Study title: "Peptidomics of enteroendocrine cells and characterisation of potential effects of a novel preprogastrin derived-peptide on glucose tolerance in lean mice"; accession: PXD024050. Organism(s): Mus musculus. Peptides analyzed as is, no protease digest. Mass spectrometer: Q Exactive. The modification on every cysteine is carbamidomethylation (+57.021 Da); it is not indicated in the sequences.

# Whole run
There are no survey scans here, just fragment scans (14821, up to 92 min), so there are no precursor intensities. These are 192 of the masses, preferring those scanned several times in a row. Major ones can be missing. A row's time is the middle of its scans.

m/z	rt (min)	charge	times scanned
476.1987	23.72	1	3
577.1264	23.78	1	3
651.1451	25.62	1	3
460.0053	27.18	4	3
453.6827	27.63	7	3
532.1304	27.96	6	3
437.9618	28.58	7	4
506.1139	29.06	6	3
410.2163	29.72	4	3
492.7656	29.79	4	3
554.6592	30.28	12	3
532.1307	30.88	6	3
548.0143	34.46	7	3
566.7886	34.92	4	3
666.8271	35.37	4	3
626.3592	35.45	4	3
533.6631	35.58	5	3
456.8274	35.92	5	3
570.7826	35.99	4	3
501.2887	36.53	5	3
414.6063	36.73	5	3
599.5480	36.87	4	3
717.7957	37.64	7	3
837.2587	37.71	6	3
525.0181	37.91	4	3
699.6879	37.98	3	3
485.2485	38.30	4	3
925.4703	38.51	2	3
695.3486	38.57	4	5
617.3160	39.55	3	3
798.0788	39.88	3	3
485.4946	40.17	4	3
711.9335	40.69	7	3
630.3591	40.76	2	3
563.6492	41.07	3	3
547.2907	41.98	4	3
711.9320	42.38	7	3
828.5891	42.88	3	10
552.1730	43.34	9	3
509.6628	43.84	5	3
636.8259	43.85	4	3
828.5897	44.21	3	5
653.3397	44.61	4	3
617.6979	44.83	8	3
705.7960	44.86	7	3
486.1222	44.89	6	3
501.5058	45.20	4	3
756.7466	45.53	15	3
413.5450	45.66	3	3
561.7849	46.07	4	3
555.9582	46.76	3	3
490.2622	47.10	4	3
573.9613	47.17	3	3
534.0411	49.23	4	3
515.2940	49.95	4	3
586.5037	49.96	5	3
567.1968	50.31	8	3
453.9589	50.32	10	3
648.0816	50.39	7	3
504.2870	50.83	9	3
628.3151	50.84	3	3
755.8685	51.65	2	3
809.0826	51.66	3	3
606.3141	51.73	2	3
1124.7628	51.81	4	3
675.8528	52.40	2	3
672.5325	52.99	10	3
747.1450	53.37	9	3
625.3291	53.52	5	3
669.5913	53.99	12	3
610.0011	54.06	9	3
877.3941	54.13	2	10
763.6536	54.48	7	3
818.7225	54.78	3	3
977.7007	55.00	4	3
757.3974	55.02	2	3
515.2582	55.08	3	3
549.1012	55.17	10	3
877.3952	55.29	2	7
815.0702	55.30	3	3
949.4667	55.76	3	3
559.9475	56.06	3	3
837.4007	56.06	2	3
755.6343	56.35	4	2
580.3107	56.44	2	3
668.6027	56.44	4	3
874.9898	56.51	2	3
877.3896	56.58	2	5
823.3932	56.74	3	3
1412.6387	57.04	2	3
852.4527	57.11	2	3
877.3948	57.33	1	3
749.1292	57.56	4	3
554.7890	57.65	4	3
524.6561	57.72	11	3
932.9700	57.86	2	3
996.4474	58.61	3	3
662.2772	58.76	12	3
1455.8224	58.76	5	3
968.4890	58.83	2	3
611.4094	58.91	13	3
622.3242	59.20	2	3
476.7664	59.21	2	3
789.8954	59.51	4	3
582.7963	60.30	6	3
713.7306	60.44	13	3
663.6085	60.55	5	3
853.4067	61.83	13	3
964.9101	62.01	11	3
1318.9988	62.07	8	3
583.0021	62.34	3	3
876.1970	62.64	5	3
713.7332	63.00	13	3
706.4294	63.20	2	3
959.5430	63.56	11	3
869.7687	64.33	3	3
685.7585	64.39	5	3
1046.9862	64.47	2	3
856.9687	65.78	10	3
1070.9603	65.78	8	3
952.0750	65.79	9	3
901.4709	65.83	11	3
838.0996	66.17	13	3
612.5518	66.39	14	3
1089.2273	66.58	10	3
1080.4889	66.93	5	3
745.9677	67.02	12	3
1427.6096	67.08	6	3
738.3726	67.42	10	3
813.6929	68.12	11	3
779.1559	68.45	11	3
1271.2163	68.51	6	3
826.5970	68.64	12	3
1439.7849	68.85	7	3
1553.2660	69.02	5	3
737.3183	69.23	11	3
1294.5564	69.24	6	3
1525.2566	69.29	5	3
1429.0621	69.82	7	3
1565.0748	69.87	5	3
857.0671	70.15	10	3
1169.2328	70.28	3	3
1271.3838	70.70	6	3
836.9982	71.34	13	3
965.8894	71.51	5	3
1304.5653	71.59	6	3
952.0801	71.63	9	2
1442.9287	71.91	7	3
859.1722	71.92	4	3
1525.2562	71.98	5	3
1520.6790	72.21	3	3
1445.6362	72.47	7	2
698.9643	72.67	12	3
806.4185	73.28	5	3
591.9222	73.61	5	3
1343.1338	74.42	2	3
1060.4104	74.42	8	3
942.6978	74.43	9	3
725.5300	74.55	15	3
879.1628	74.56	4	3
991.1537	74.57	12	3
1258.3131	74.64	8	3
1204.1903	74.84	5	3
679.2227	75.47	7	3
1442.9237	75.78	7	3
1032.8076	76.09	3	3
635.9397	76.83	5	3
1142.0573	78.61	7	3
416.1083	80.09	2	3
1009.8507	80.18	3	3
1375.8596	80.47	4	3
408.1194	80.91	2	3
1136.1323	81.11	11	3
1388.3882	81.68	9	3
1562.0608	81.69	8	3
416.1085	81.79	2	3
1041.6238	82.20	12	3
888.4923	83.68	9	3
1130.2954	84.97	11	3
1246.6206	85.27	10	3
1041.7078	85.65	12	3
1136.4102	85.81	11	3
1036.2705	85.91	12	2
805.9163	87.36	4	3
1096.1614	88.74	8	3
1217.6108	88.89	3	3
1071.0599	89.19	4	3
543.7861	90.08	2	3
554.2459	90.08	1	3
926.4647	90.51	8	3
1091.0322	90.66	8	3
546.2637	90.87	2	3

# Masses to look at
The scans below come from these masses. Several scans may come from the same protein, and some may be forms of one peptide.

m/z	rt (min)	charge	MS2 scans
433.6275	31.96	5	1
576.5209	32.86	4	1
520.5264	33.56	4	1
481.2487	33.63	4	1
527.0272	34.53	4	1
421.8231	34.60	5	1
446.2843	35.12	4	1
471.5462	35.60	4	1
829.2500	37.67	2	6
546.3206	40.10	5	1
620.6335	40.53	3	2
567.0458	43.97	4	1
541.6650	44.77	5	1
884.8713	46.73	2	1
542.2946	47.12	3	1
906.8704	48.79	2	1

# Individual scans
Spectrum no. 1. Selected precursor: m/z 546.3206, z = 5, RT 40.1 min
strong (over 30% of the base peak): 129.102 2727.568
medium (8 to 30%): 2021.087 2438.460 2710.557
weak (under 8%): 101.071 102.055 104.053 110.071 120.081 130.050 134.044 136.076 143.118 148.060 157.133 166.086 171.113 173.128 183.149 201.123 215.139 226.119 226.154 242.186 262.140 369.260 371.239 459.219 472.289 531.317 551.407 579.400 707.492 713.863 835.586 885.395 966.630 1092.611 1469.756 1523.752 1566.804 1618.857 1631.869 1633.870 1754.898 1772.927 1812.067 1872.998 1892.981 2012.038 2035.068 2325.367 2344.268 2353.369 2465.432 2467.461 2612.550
Call: IRVPLKKMKSIRETMKEQGVLKD, probability 0.90
Source protein: Gastricsin (Pgc, Q9D7R7)
Fragment ions:
* 101.071 = immonium Q
* 102.055 = immonium E
* 104.053 = immonium M
* 134.044 = y1
* 262.140 = y2
* 369.260 = b3
* 531.317 = y5
* 579.400 = b5
* 707.492 = b6
* 835.586 = b7
* 966.630 = b8
* 1633.870 = y14
* 1812.067 = b15
* 1892.981 = y16
* 2021.087 = y17
* 2325.367 = a20
* 2353.369 = b20
* 2727.568 = precursor

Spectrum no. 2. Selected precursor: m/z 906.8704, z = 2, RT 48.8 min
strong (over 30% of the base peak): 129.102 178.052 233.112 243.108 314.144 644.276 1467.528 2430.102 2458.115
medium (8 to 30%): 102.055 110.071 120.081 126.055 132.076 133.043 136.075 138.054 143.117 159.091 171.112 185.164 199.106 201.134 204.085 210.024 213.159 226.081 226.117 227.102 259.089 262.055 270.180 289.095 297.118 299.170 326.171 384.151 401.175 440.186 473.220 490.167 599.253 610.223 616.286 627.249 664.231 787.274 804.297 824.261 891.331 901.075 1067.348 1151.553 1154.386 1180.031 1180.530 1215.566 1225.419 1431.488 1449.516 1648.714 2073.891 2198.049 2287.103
Call: NQASGWCSSSGCQGIVD, probability 0.99
Source protein: Gastricsin (Pgc, Q9D7R7)
Fragment ions:
* 133.043 = immonium C(cam)
* 159.091 = immonium W
* 226.081 = b2-NH3
* 233.112 = y2
* 243.108 = b2
* 270.180 = int GIV
* 297.118 = b3-NH3
* 299.170 = int QGI
* 314.144 = b3
* 384.151 = b4-NH3
* 401.175 = b4
* 440.186 = b5-H2O
* 627.249 = b6-NH3
* 644.276 = b6
* 787.274 = b7-NH3
* 804.297 = b7
* 891.331 = b8
* 1449.516 = b14-H2O
* 1467.528 = b14

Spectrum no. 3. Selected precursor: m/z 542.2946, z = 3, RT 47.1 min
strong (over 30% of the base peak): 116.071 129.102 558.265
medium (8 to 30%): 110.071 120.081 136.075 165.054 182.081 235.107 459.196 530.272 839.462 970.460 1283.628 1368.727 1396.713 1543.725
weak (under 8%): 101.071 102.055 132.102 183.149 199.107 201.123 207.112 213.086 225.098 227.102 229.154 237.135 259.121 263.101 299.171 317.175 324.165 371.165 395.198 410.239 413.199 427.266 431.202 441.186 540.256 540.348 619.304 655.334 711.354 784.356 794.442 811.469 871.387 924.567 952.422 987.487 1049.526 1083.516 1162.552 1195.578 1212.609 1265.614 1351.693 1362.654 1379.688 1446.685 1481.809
Call: YASHVPESVKNALIP, probability 0.99
Source protein: 3'(2'),5'-bisphosphate nucleotidase 1 (Bpnt1, Q9Z0S1)
Fragment ions:
* 102.055 = immonium E
* 110.071 = immonium H
* 116.071 = y1
* 136.075 = immonium Y
* 199.107 = int PE-CO
* 207.112 = a2
* 225.098 = int SH
* 227.102 = int PE
* 229.154 = y2
* 235.107 = b2
* 237.135 = int HV
* 299.171 = int NAL
* 324.165 = int SHV
* 413.199 = int VPES
* 427.266 = int KNAL
* 431.202 = a4
* 441.186 = b4-H2O
* 459.196 = b4
* 530.272 = a5
* 540.256 = b5-H2O
* 558.265 = b5
* 655.334 = int PESVKN
* 784.356 = b7
* 871.387 = b8
* 970.460 = b9
* 1195.578 = b11-NH3
* 1212.609 = b11
* 1265.614 = b12-H2O
* 1283.628 = b12
* 1368.727 = a13
* 1379.688 = b13-NH3
* 1396.713 = b13

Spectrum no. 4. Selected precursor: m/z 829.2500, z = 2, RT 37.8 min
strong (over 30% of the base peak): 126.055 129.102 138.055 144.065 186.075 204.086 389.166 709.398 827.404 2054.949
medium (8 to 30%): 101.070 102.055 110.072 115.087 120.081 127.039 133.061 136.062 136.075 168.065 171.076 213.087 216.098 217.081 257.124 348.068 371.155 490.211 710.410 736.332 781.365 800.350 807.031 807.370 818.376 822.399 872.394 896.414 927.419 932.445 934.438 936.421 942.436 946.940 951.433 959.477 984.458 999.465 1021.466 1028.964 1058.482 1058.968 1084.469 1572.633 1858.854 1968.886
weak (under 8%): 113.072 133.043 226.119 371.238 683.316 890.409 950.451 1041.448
Call: no confident match

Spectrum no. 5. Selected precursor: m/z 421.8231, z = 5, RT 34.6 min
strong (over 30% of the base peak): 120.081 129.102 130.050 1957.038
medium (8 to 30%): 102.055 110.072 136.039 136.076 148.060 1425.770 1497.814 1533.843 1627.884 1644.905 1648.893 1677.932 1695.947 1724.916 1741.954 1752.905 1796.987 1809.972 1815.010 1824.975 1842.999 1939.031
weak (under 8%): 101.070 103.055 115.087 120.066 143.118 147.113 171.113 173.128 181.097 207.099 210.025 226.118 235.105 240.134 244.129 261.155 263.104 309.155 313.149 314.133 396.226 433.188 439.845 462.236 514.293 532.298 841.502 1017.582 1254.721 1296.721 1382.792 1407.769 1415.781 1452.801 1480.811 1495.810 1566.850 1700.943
Call: FDKAAEEVKRLKTQPTDE, probability 0.90
Source protein: Acyl-CoA-binding protein (Dbi, P31786)
Fragment ions:
* 101.070 = immonium Q
* 102.055 = immonium E
* 120.081 = immonium F
* 130.050 = y1-H2O
* 148.060 = y1
* 226.118 = int QP
* 235.105 = a2
* 244.129 = int DK
* 263.104 = b2
* 314.133 = int PTD
* 462.236 = b4
* 1296.721 = y11-H2O
* 1415.781 = b12
* 1425.770 = y12-H2O
* 1627.884 = b14-NH3
* 1644.905 = b14
* 1724.916 = b15-NH3
* 1741.954 = b15
* 1815.010 = a16
* 1824.975 = b16-H2O
* 1842.999 = b16

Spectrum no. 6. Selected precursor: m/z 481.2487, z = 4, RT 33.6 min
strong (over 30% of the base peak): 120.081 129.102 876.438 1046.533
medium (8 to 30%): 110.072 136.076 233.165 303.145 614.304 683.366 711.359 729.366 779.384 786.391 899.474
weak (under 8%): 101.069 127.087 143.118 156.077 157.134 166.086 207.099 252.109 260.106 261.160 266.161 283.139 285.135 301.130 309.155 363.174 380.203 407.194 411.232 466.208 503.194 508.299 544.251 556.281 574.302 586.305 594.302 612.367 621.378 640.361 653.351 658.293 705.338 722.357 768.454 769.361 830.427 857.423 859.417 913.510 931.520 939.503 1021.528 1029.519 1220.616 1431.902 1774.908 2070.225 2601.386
Call: FLKNHKYDPGQKYHF, probability 0.99
Source protein: Gastricsin (Pgc, Q9D7R7)
Fragment ions:
* 110.072 = immonium H
* 120.081 = immonium F
* 136.076 = immonium Y
* 166.086 = y1
* 233.165 = a2
* 252.109 = int NH
* 261.160 = b2
* 266.161 = int HK
* 283.139 = int PGQ
* 285.135 = y2-H2O
* 301.130 = int YH
* 303.145 = y2
* 380.203 = int KNH
* 407.194 = int KYD
* 466.208 = y3
* 508.299 = int KNHK
* 544.251 = int HKYD
* 574.302 = int PGQKY
* 586.305 = b14^3+
* 594.302 = y4
* 612.367 = a5
* 640.361 = b5
* 705.338 = y5-NH3
* 711.359 = int PGQKYH
* 722.357 = y5
* 768.454 = b6
* 779.384 = y6
* 859.417 = y7-NH3
* 876.438 = y7
* 913.510 = b7-H2O
* 931.520 = b7
* 1029.519 = b8-NH3
* 1046.533 = b8
* 1774.908 = y14

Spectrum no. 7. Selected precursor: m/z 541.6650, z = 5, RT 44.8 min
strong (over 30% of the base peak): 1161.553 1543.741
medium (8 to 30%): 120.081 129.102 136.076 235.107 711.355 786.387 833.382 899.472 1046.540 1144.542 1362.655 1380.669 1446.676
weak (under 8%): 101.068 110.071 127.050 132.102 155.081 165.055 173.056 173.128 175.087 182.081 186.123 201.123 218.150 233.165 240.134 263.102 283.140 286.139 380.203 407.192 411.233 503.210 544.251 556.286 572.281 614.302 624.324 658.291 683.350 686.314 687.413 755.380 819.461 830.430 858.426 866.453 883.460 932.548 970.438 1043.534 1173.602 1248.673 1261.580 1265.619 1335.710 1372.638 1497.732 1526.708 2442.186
Call: DFLKNHKYDPGQKYHFGKFGDY, probability 0.99
Source protein: Gastricsin (Pgc, Q9D7R7)
Fragment ions:
* 110.071 = immonium H
* 120.081 = immonium F
* 136.076 = immonium Y
* 155.081 = int PG
* 173.056 = int GD
* 182.081 = y1
* 186.123 = int GK
* 235.107 = a2
* 263.102 = b2
* 283.140 = int PGQ
* 380.203 = int KNH
* 407.192 = int KYD
* 411.233 = int PGQK
* 544.251 = int HKYD
* 572.281 = b9-H2O^2+
* 686.314 = y6
* 711.355 = int PGQKYH
* 755.380 = b6
* 833.382 = y7
* 866.453 = b7-NH3
* 970.438 = y8
* 1046.540 = b8
* 1144.542 = b9-NH3
* 1161.553 = b9
* 1372.638 = y11-NH3
* 1446.676 = y12
* 1526.708 = y13-NH3
* 1543.741 = y13
* 2442.186 = y20

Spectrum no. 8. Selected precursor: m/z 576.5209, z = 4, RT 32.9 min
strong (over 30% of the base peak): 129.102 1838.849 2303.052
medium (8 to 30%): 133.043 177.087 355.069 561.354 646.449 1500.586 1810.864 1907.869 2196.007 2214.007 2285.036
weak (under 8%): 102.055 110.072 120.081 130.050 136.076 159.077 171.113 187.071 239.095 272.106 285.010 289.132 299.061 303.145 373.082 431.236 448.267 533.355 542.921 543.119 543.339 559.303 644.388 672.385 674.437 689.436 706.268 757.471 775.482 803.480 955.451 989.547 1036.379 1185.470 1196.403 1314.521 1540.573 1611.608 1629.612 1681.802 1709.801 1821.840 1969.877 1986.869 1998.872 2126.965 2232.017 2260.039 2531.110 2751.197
Call: YRKLLEGEECRMSGECKSA, probability 0.99
Source protein: Keratin, type II cytoskeletal 4 (Krt4, P07744) (or a close relative)
Fragment ions:
* 102.055 = immonium E
* 133.043 = immonium C(cam)
* 136.076 = immonium Y
* 159.077 = y2-H2O
* 177.087 = y2
* 303.145 = b2-NH3
* 431.236 = b3-NH3
* 448.267 = b3
* 533.355 = a4
* 543.339 = b4-H2O
* 561.354 = b4
* 674.437 = b5
* 775.482 = a6
* 803.480 = b6
* 989.547 = b8
* 1185.470 = y10
* 1314.521 = y11
* 1500.586 = y13
* 1611.608 = y14-H2O
* 1629.612 = y14
* 1681.802 = a14
* 1709.801 = b14
* 1810.864 = a15
* 1821.840 = b15-NH3
* 1838.849 = b15
* 1998.872 = b16
* 2126.965 = b17
* 2196.007 = b18-H2O
* 2214.007 = b18
* 2303.052 = precursor

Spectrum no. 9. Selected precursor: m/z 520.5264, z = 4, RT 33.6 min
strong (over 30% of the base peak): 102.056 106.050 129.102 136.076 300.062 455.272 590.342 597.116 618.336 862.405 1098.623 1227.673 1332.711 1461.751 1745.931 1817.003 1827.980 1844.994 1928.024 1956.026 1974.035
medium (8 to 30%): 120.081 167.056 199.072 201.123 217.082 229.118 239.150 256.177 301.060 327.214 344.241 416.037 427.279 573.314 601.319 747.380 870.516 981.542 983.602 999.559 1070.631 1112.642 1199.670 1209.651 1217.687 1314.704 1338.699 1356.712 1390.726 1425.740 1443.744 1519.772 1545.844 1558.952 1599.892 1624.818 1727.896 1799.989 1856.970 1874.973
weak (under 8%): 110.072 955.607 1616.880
Call: VRAQYEDIARKSKAEVES, probability 0.99
Source protein: Keratin, type II cytoskeletal 4 (Krt4, P07744) (or a close relative)
Fragment ions:
* 102.056 = immonium E
* 106.050 = y1
* 120.081 = b2-NH3^2+
* 136.076 = immonium Y
* 201.123 = int DI-CO
* 217.082 = y2-H2O
* 229.118 = int DI
* 239.150 = b2-NH3
* 256.177 = b2
* 327.214 = b3
* 427.279 = a4
* 455.272 = b4
* 590.342 = a5
* 618.336 = b5
* 747.380 = b6
* 862.405 = b7
* 1199.670 = y11-H2O
* 1217.687 = y11
* 1314.704 = y12-H2O
* 1332.711 = y12
* 1443.744 = y13-H2O
* 1461.751 = y13
* 1545.844 = b13
* 1616.880 = b14
* 1624.818 = y14
* 1745.931 = b15
* 1817.003 = a16
* 1827.980 = b16-NH3
* 1844.994 = b16
* 1956.026 = b17-H2O
* 1974.035 = b17

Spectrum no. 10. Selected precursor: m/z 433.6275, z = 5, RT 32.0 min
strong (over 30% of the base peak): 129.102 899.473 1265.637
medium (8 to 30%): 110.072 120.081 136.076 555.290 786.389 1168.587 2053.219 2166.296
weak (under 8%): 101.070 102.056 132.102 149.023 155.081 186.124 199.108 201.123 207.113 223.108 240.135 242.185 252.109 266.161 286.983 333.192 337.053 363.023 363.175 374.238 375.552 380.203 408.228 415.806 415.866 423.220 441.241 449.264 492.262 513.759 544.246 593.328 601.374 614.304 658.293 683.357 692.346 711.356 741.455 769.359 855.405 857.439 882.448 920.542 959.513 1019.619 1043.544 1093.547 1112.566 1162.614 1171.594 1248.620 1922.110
Call: LKNHKYDPGQKYHFGKFG, probability 0.98
Source protein: Gastricsin (Pgc, Q9D7R7)
Fragment ions:
* 101.070 = immonium Q
* 110.072 = immonium H
* 120.081 = immonium F
* 136.076 = immonium Y
* 155.081 = int PG
* 186.124 = int GK
* 223.108 = y2
* 242.185 = b2
* 252.109 = int NH
* 266.161 = int HK
* 333.192 = y3-H2O
* 380.203 = int KNH
* 408.228 = y4
* 441.241 = b7-H2O^2+
* 492.262 = y8^2+
* 544.246 = int HKYD
* 555.290 = y5
* 692.346 = y6
* 711.356 = int PGQKYH
* 855.405 = y7
* 882.448 = b7-NH3
* 899.473 = b7
* 1168.587 = y10
* 1248.620 = y11-NH3
* 1265.637 = y11

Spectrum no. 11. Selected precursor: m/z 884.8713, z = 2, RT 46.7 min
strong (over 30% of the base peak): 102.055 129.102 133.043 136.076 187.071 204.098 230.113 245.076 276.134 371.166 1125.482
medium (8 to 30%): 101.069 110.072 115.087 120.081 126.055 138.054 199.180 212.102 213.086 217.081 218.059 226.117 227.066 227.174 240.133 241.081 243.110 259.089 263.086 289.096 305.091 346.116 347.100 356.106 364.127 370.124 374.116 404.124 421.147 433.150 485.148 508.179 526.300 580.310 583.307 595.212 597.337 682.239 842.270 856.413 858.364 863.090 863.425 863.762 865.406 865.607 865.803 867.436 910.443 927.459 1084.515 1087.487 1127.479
Call: LIGNQASGWCSSSGCQG, probability 0.99
Source protein: Gastricsin (Pgc, Q9D7R7)
Fragment ions:
* 101.069 = immonium Q
* 133.043 = immonium C(cam)
* 187.071 = y2-NH3
* 199.180 = a2
* 204.098 = y2
* 227.174 = b2
* 305.091 = int SGC
* 346.116 = y3-H2O
* 347.100 = y3-NH3
* 364.127 = y3
* 371.166 = int GNQA
* 404.124 = y4-NH3
* 421.147 = y4
* 433.150 = int SGCQ
* 508.179 = y5
* 526.300 = b5
* 580.310 = b6-NH3
* 595.212 = y6
* 597.337 = b6
* 682.239 = y7
* 842.270 = y8
* 910.443 = b9-NH3
* 927.459 = b9
* 1087.487 = b10

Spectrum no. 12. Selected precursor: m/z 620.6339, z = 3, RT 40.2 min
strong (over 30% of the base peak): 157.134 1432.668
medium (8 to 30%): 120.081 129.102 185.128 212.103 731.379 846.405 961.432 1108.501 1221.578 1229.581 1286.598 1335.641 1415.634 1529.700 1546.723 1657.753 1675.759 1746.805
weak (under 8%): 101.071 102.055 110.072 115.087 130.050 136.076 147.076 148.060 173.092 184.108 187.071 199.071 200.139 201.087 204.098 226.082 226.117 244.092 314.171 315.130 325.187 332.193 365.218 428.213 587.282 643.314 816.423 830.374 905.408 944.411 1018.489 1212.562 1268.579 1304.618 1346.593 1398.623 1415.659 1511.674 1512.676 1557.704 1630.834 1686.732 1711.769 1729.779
Call: LAENPNLFDDRENKGQ, probability 0.99
Source protein: Proline-rich protein 15-like protein (Prr15l, Q8JZM2)
Fragment ions:
* 101.071 = immonium Q
* 102.055 = immonium E
* 120.081 = immonium F
* 130.050 = y1-NH3
* 147.076 = y1
* 157.134 = a2
* 173.092 = int AE-CO
* 184.108 = int NP-CO
* 185.128 = b2
* 187.071 = y2-NH3
* 201.087 = int AE
* 204.098 = y2
* 212.103 = int NP
* 226.082 = int EN-H2O
* 244.092 = int EN
* 314.171 = b3
* 315.130 = int AEN
* 325.187 = int PNL
* 332.193 = y3
* 428.213 = b4
* 587.282 = int PNLFD
* 643.314 = b11^2+
* 731.379 = y6
* 846.405 = y7
* 944.411 = y8-NH3
* 961.432 = y8
* 1108.501 = y9
* 1221.578 = y10
* 1268.579 = b11-NH3
* 1415.659 = y12-NH3
* 1432.668 = y12
* 1511.674 = b13-NH3
* 1529.700 = y13-NH3
* 1546.723 = y13
* 1657.753 = y14-H2O
* 1675.759 = y14
* 1729.779 = y15-NH3
* 1746.805 = y15

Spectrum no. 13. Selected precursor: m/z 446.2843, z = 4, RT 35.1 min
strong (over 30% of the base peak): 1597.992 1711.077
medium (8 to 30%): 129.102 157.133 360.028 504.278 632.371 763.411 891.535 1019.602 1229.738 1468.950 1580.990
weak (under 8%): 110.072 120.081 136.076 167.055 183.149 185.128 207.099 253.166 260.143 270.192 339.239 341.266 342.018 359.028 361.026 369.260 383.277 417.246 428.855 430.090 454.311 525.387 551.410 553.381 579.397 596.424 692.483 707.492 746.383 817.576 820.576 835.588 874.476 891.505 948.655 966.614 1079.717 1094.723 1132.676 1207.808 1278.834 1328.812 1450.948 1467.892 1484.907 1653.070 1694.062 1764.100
Call: ALIRVPLKKMKSIRE, probability 0.99
Source protein: Gastricsin (Pgc, Q9D7R7)
Fragment ions:
* 157.133 = a2
* 185.128 = b2
* 260.143 = int KM
* 270.192 = int IR
* 339.239 = int PLK
* 369.260 = int IRV
* 383.277 = int LIR
* 417.246 = y3
* 454.311 = b4
* 504.278 = y4
* 525.387 = a5
* 553.381 = b5
* 632.371 = y5
* 746.383 = y6-NH3
* 763.411 = y6
* 874.476 = y7-NH3
* 891.505 = y7
* 1019.602 = y8
* 1132.676 = y9
* 1229.738 = y10
* 1278.834 = b11
* 1328.812 = y11
* 1467.892 = y12-NH3
* 1484.907 = y12
* 1597.992 = y13
* 1694.062 = y14-NH3
* 1711.077 = y14

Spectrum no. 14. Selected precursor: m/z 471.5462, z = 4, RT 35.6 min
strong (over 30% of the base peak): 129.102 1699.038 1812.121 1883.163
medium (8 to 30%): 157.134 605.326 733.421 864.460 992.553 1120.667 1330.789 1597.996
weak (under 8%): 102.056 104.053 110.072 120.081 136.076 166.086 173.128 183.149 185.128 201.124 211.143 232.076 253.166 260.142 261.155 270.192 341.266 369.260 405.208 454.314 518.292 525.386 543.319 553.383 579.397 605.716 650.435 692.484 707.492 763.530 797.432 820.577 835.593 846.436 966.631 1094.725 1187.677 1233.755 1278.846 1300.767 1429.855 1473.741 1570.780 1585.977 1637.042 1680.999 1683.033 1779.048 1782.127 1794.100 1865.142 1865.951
Compared with scan 13, the neutral mass is about 101.05 Da heavier. Recurring here: scan 13's b2, b4, b5 and b11. Shifted by that mass: that scan's y3 to 518.292 (y4 here), y4 to 605.326 (y5 here), y5 to 733.421 (y6 here), y6 to 864.460 (y7 here), y7 to 992.553 (y8 here).
Call: ALIRVPLKKMKSIRET, probability 0.99
Source protein: Gastricsin (Pgc, Q9D7R7)
Fragment ions:
* 102.056 = y1-H2O
* 104.053 = immonium M
* 157.134 = a2
* 173.128 = int SI-CO
* 183.149 = int PL-CO
* 185.128 = b2
* 201.124 = int SI
* 211.143 = int PL
* 260.142 = int KM
* 270.192 = int IR
* 369.260 = int IRV
* 405.208 = y3
* 454.314 = b4
* 518.292 = y4
* 525.386 = a5
* 553.383 = b5
* 605.326 = y5
* 650.435 = b6
* 733.421 = y6
* 864.460 = y7
* 992.553 = y8
* 1278.846 = b11
* 1330.789 = y11
* 1429.855 = y12
* 1699.038 = y14
* 1794.100 = y15-H2O
* 1812.121 = y15
* 1883.163 = precursor

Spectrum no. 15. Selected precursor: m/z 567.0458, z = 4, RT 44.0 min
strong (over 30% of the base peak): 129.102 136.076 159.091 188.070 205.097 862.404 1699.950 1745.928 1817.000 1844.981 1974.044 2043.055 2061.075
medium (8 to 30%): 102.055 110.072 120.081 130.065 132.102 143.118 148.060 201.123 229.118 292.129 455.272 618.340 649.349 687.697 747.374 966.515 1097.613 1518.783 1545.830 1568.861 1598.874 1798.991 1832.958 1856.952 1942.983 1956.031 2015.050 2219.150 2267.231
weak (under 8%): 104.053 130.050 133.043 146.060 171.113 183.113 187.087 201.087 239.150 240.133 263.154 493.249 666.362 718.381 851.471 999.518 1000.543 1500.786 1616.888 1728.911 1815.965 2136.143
Compared with scan 9, the neutral mass is about 186.08 Da heavier. The peaks in common include that scan's b5, b6, b7, b13, b14, b15, b16 and b17. Moved by the same mass: scan 9's y1 to 292.129 (y2 here), y12 to 1518.783 (y13 here).
Call: VRAQYEDIARKSKAEVESW, probability 0.99
Source protein: Keratin, type II cytoskeletal 4 (Krt4, P07744) (or a close relative)
Fragment ions:
* 102.055 = immonium E
* 120.081 = b2-NH3^2+
* 136.076 = immonium Y
* 159.091 = immonium W
* 187.087 = y1-H2O
* 201.087 = int AE
* 201.123 = int DI-CO
* 205.097 = y1
* 229.118 = int DI
* 239.150 = b2-NH3
* 292.129 = y2
* 455.272 = b4
* 618.340 = b5
* 687.697 = b18^3+
* 747.374 = b6
* 862.404 = b7
* 1500.786 = y13-H2O
* 1518.783 = y13
* 1545.830 = b13
* 1598.874 = b14-H2O
* 1616.888 = b14
* 1728.911 = b15-NH3
* 1745.928 = b15
* 1817.000 = a16
* 1844.981 = b16
* 1956.031 = b17-H2O
* 1974.044 = b17
* 2043.055 = b18-H2O
* 2061.075 = b18

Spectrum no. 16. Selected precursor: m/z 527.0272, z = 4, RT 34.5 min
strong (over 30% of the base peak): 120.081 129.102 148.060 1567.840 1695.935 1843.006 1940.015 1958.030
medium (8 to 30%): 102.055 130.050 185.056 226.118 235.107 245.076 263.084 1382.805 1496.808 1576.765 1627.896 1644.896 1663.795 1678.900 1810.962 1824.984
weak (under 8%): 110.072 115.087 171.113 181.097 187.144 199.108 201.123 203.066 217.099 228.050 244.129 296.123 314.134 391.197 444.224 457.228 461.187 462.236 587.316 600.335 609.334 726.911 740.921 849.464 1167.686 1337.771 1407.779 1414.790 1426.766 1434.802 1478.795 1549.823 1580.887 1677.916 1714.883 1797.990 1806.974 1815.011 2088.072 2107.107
Same neutral mass as scan 5, at another charge and at about the same time. The peaks in common include that scan's b4, b14, b16 and y1.
Call: FDKAAEEVKRLKTQPTDE, probability 0.90
Source protein: Acyl-CoA-binding protein (Dbi, P31786)
Fragment ions:
* 102.055 = immonium E
* 120.081 = immonium F
* 130.050 = y1-H2O
* 148.060 = y1
* 171.113 = int PT-CO
* 181.097 = int PT-H2O
* 199.108 = int PT
* 226.118 = int QP
* 235.107 = a2
* 244.129 = int DK
* 245.076 = y2-H2O
* 263.084 = y2
* 296.123 = int PTD-H2O
* 314.134 = int PTD
* 391.197 = b3
* 444.224 = b4-H2O
* 457.228 = y8-H2O^2+
* 461.187 = y4
* 462.236 = b4
* 1426.766 = y12-NH3
* 1627.896 = b14-NH3
* 1644.896 = b14
* 1714.883 = y15
* 1815.011 = a16
* 1824.984 = b16-H2O
* 1843.006 = b16
* 1940.015 = b17-H2O
* 1958.030 = b17

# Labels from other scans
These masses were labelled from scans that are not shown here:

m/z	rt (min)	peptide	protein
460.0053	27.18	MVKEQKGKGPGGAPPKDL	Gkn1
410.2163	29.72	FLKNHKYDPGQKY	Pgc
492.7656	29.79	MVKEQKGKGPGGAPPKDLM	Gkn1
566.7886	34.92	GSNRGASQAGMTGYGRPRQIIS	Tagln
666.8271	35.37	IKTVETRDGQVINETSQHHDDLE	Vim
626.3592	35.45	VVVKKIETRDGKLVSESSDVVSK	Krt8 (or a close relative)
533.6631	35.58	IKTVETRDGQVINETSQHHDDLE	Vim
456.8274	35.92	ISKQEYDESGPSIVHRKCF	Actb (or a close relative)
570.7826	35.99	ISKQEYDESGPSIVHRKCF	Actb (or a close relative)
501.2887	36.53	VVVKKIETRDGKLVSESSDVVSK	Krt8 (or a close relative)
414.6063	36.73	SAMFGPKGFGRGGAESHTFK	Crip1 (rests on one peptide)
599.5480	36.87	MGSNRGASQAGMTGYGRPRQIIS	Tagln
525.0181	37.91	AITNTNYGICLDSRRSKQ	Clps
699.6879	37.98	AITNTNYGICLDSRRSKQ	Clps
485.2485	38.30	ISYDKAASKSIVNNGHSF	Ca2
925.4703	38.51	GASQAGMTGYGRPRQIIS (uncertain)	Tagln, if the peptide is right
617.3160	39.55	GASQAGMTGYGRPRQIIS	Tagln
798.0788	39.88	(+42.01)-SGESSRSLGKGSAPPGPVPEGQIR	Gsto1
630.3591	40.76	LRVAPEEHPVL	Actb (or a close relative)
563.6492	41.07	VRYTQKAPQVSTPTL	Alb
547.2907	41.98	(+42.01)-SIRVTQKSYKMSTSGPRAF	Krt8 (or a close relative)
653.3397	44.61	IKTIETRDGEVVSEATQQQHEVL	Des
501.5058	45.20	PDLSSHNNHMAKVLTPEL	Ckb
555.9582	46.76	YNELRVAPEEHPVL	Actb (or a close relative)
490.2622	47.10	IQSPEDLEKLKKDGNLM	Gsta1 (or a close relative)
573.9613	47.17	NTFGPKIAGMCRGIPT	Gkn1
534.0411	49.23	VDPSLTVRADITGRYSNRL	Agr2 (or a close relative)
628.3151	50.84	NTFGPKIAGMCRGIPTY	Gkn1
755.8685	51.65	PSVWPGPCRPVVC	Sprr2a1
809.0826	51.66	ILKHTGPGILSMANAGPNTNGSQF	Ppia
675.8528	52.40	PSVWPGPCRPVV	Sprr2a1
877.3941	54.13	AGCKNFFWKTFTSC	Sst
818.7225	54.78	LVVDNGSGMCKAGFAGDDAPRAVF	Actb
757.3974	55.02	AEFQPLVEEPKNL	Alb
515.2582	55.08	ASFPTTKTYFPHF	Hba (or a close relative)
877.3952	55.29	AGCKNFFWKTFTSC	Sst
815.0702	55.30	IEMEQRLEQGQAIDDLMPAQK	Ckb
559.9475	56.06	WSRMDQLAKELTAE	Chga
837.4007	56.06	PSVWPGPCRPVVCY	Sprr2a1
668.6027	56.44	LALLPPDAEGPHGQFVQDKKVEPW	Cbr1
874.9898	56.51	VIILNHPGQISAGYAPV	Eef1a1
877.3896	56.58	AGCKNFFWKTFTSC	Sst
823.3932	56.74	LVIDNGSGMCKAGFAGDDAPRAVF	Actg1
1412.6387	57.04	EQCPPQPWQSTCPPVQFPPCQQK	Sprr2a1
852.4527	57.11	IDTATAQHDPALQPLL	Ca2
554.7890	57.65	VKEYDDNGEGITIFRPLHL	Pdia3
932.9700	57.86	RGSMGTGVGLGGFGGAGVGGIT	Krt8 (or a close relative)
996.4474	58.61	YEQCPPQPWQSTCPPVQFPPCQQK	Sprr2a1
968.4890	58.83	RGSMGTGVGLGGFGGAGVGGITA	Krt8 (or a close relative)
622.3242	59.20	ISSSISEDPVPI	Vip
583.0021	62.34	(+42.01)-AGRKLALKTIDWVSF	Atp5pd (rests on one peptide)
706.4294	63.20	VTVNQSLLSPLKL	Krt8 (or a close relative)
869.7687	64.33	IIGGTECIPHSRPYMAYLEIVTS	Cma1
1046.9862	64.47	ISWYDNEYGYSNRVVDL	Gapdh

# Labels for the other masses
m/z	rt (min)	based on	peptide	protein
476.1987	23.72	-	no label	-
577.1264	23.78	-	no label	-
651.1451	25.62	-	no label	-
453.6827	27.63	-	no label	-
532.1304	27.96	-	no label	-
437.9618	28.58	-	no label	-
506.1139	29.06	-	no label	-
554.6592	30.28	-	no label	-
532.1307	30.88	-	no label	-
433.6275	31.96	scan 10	LKNHKYDPGQKYHFGKFG	Pgc
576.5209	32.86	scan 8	YRKLLEGEECRMSGECKSA	Krt4 (or a close relative)
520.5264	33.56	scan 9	VRAQYEDIARKSKAEVES	Krt4 (or a close relative)
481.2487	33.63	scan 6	FLKNHKYDPGQKYHF	Pgc
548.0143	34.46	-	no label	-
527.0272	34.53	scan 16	FDKAAEEVKRLKTQPTDE	Dbi
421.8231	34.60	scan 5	FDKAAEEVKRLKTQPTDE	Dbi
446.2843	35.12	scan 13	ALIRVPLKKMKSIRE	Pgc
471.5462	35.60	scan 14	ALIRVPLKKMKSIRET	Pgc
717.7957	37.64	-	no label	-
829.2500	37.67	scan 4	no label	-
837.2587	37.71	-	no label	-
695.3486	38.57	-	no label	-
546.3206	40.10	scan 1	IRVPLKKMKSIRETMKEQGVLKD	Pgc
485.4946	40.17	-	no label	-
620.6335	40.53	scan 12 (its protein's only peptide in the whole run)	LAENPNLFDDRENKGQ	Prr15l (rests on one peptide)
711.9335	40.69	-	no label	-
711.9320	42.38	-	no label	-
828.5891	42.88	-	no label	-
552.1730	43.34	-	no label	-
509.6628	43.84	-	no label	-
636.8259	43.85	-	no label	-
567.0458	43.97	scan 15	VRAQYEDIARKSKAEVESW	Krt4 (or a close relative)
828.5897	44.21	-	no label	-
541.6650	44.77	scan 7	DFLKNHKYDPGQKYHFGKFGDY	Pgc
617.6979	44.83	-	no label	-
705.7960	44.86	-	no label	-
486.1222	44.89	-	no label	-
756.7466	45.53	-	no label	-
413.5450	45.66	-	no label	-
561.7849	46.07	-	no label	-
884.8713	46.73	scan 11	LIGNQASGWCSSSGCQG	Pgc
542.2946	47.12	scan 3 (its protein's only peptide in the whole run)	YASHVPESVKNALIP	Bpnt1 (rests on one peptide)
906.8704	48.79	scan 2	NQASGWCSSSGCQGIVD	Pgc
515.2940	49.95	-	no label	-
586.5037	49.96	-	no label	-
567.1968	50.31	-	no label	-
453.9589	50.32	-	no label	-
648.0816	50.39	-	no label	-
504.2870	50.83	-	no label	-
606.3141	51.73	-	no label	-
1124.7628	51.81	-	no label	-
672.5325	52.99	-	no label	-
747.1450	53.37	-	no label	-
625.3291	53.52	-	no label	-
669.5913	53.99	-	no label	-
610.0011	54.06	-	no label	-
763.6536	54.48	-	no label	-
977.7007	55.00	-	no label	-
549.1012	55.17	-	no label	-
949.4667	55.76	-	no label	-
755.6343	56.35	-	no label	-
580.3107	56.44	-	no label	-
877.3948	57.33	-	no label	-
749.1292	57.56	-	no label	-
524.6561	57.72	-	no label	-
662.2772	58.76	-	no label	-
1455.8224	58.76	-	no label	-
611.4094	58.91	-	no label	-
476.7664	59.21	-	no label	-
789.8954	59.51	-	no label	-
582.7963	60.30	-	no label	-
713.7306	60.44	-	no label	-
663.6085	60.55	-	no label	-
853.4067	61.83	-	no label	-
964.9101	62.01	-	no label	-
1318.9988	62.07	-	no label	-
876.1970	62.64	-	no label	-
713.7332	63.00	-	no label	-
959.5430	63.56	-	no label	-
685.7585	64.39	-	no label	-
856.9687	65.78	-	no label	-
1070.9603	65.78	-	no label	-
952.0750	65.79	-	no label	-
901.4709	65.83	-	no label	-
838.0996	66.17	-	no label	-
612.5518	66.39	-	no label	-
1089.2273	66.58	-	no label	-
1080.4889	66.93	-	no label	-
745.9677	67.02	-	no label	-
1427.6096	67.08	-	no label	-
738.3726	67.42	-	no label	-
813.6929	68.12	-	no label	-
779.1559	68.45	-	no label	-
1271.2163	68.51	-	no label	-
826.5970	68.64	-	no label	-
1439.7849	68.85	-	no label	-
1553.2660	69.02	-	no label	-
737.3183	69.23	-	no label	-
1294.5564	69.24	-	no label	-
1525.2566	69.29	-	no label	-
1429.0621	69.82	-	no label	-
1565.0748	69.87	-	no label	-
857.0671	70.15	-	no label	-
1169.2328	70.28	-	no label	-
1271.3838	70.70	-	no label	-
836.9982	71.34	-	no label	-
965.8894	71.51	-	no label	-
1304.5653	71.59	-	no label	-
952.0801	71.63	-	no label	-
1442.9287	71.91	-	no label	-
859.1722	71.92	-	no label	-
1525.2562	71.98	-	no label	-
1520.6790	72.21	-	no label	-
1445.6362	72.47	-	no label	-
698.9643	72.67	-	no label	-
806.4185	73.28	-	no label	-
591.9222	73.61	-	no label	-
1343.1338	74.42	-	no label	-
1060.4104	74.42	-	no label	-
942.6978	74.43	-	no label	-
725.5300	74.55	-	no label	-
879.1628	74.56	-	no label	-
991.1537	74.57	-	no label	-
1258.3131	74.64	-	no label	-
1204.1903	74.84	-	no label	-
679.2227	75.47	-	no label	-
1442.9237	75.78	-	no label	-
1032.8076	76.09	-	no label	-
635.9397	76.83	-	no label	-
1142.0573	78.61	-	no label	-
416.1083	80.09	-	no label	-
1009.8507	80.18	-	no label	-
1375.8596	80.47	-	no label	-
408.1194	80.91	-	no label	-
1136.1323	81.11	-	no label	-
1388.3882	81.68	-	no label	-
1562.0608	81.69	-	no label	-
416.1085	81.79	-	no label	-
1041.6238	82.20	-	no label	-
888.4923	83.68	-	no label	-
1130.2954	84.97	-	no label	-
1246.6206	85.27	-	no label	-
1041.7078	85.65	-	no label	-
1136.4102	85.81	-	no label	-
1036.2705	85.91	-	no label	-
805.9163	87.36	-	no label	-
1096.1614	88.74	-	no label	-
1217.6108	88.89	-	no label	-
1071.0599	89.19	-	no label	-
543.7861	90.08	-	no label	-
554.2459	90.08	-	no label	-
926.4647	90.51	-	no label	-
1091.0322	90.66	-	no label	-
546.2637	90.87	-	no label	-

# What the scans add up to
- Scans 1, 2, 6, 7, 10, 11, 13 and 14: 8 peptides of Gastricsin (Pgc, Q9D7R7). These scans cover residues 17-62 and 261-280 of its 392 residues.
- Scans 8, 9 and 15: 3 peptides of Keratin, type II cytoskeletal 4 (Krt4, P07744). These scans cover residues 320-338 and 448-466 of its 525 residues.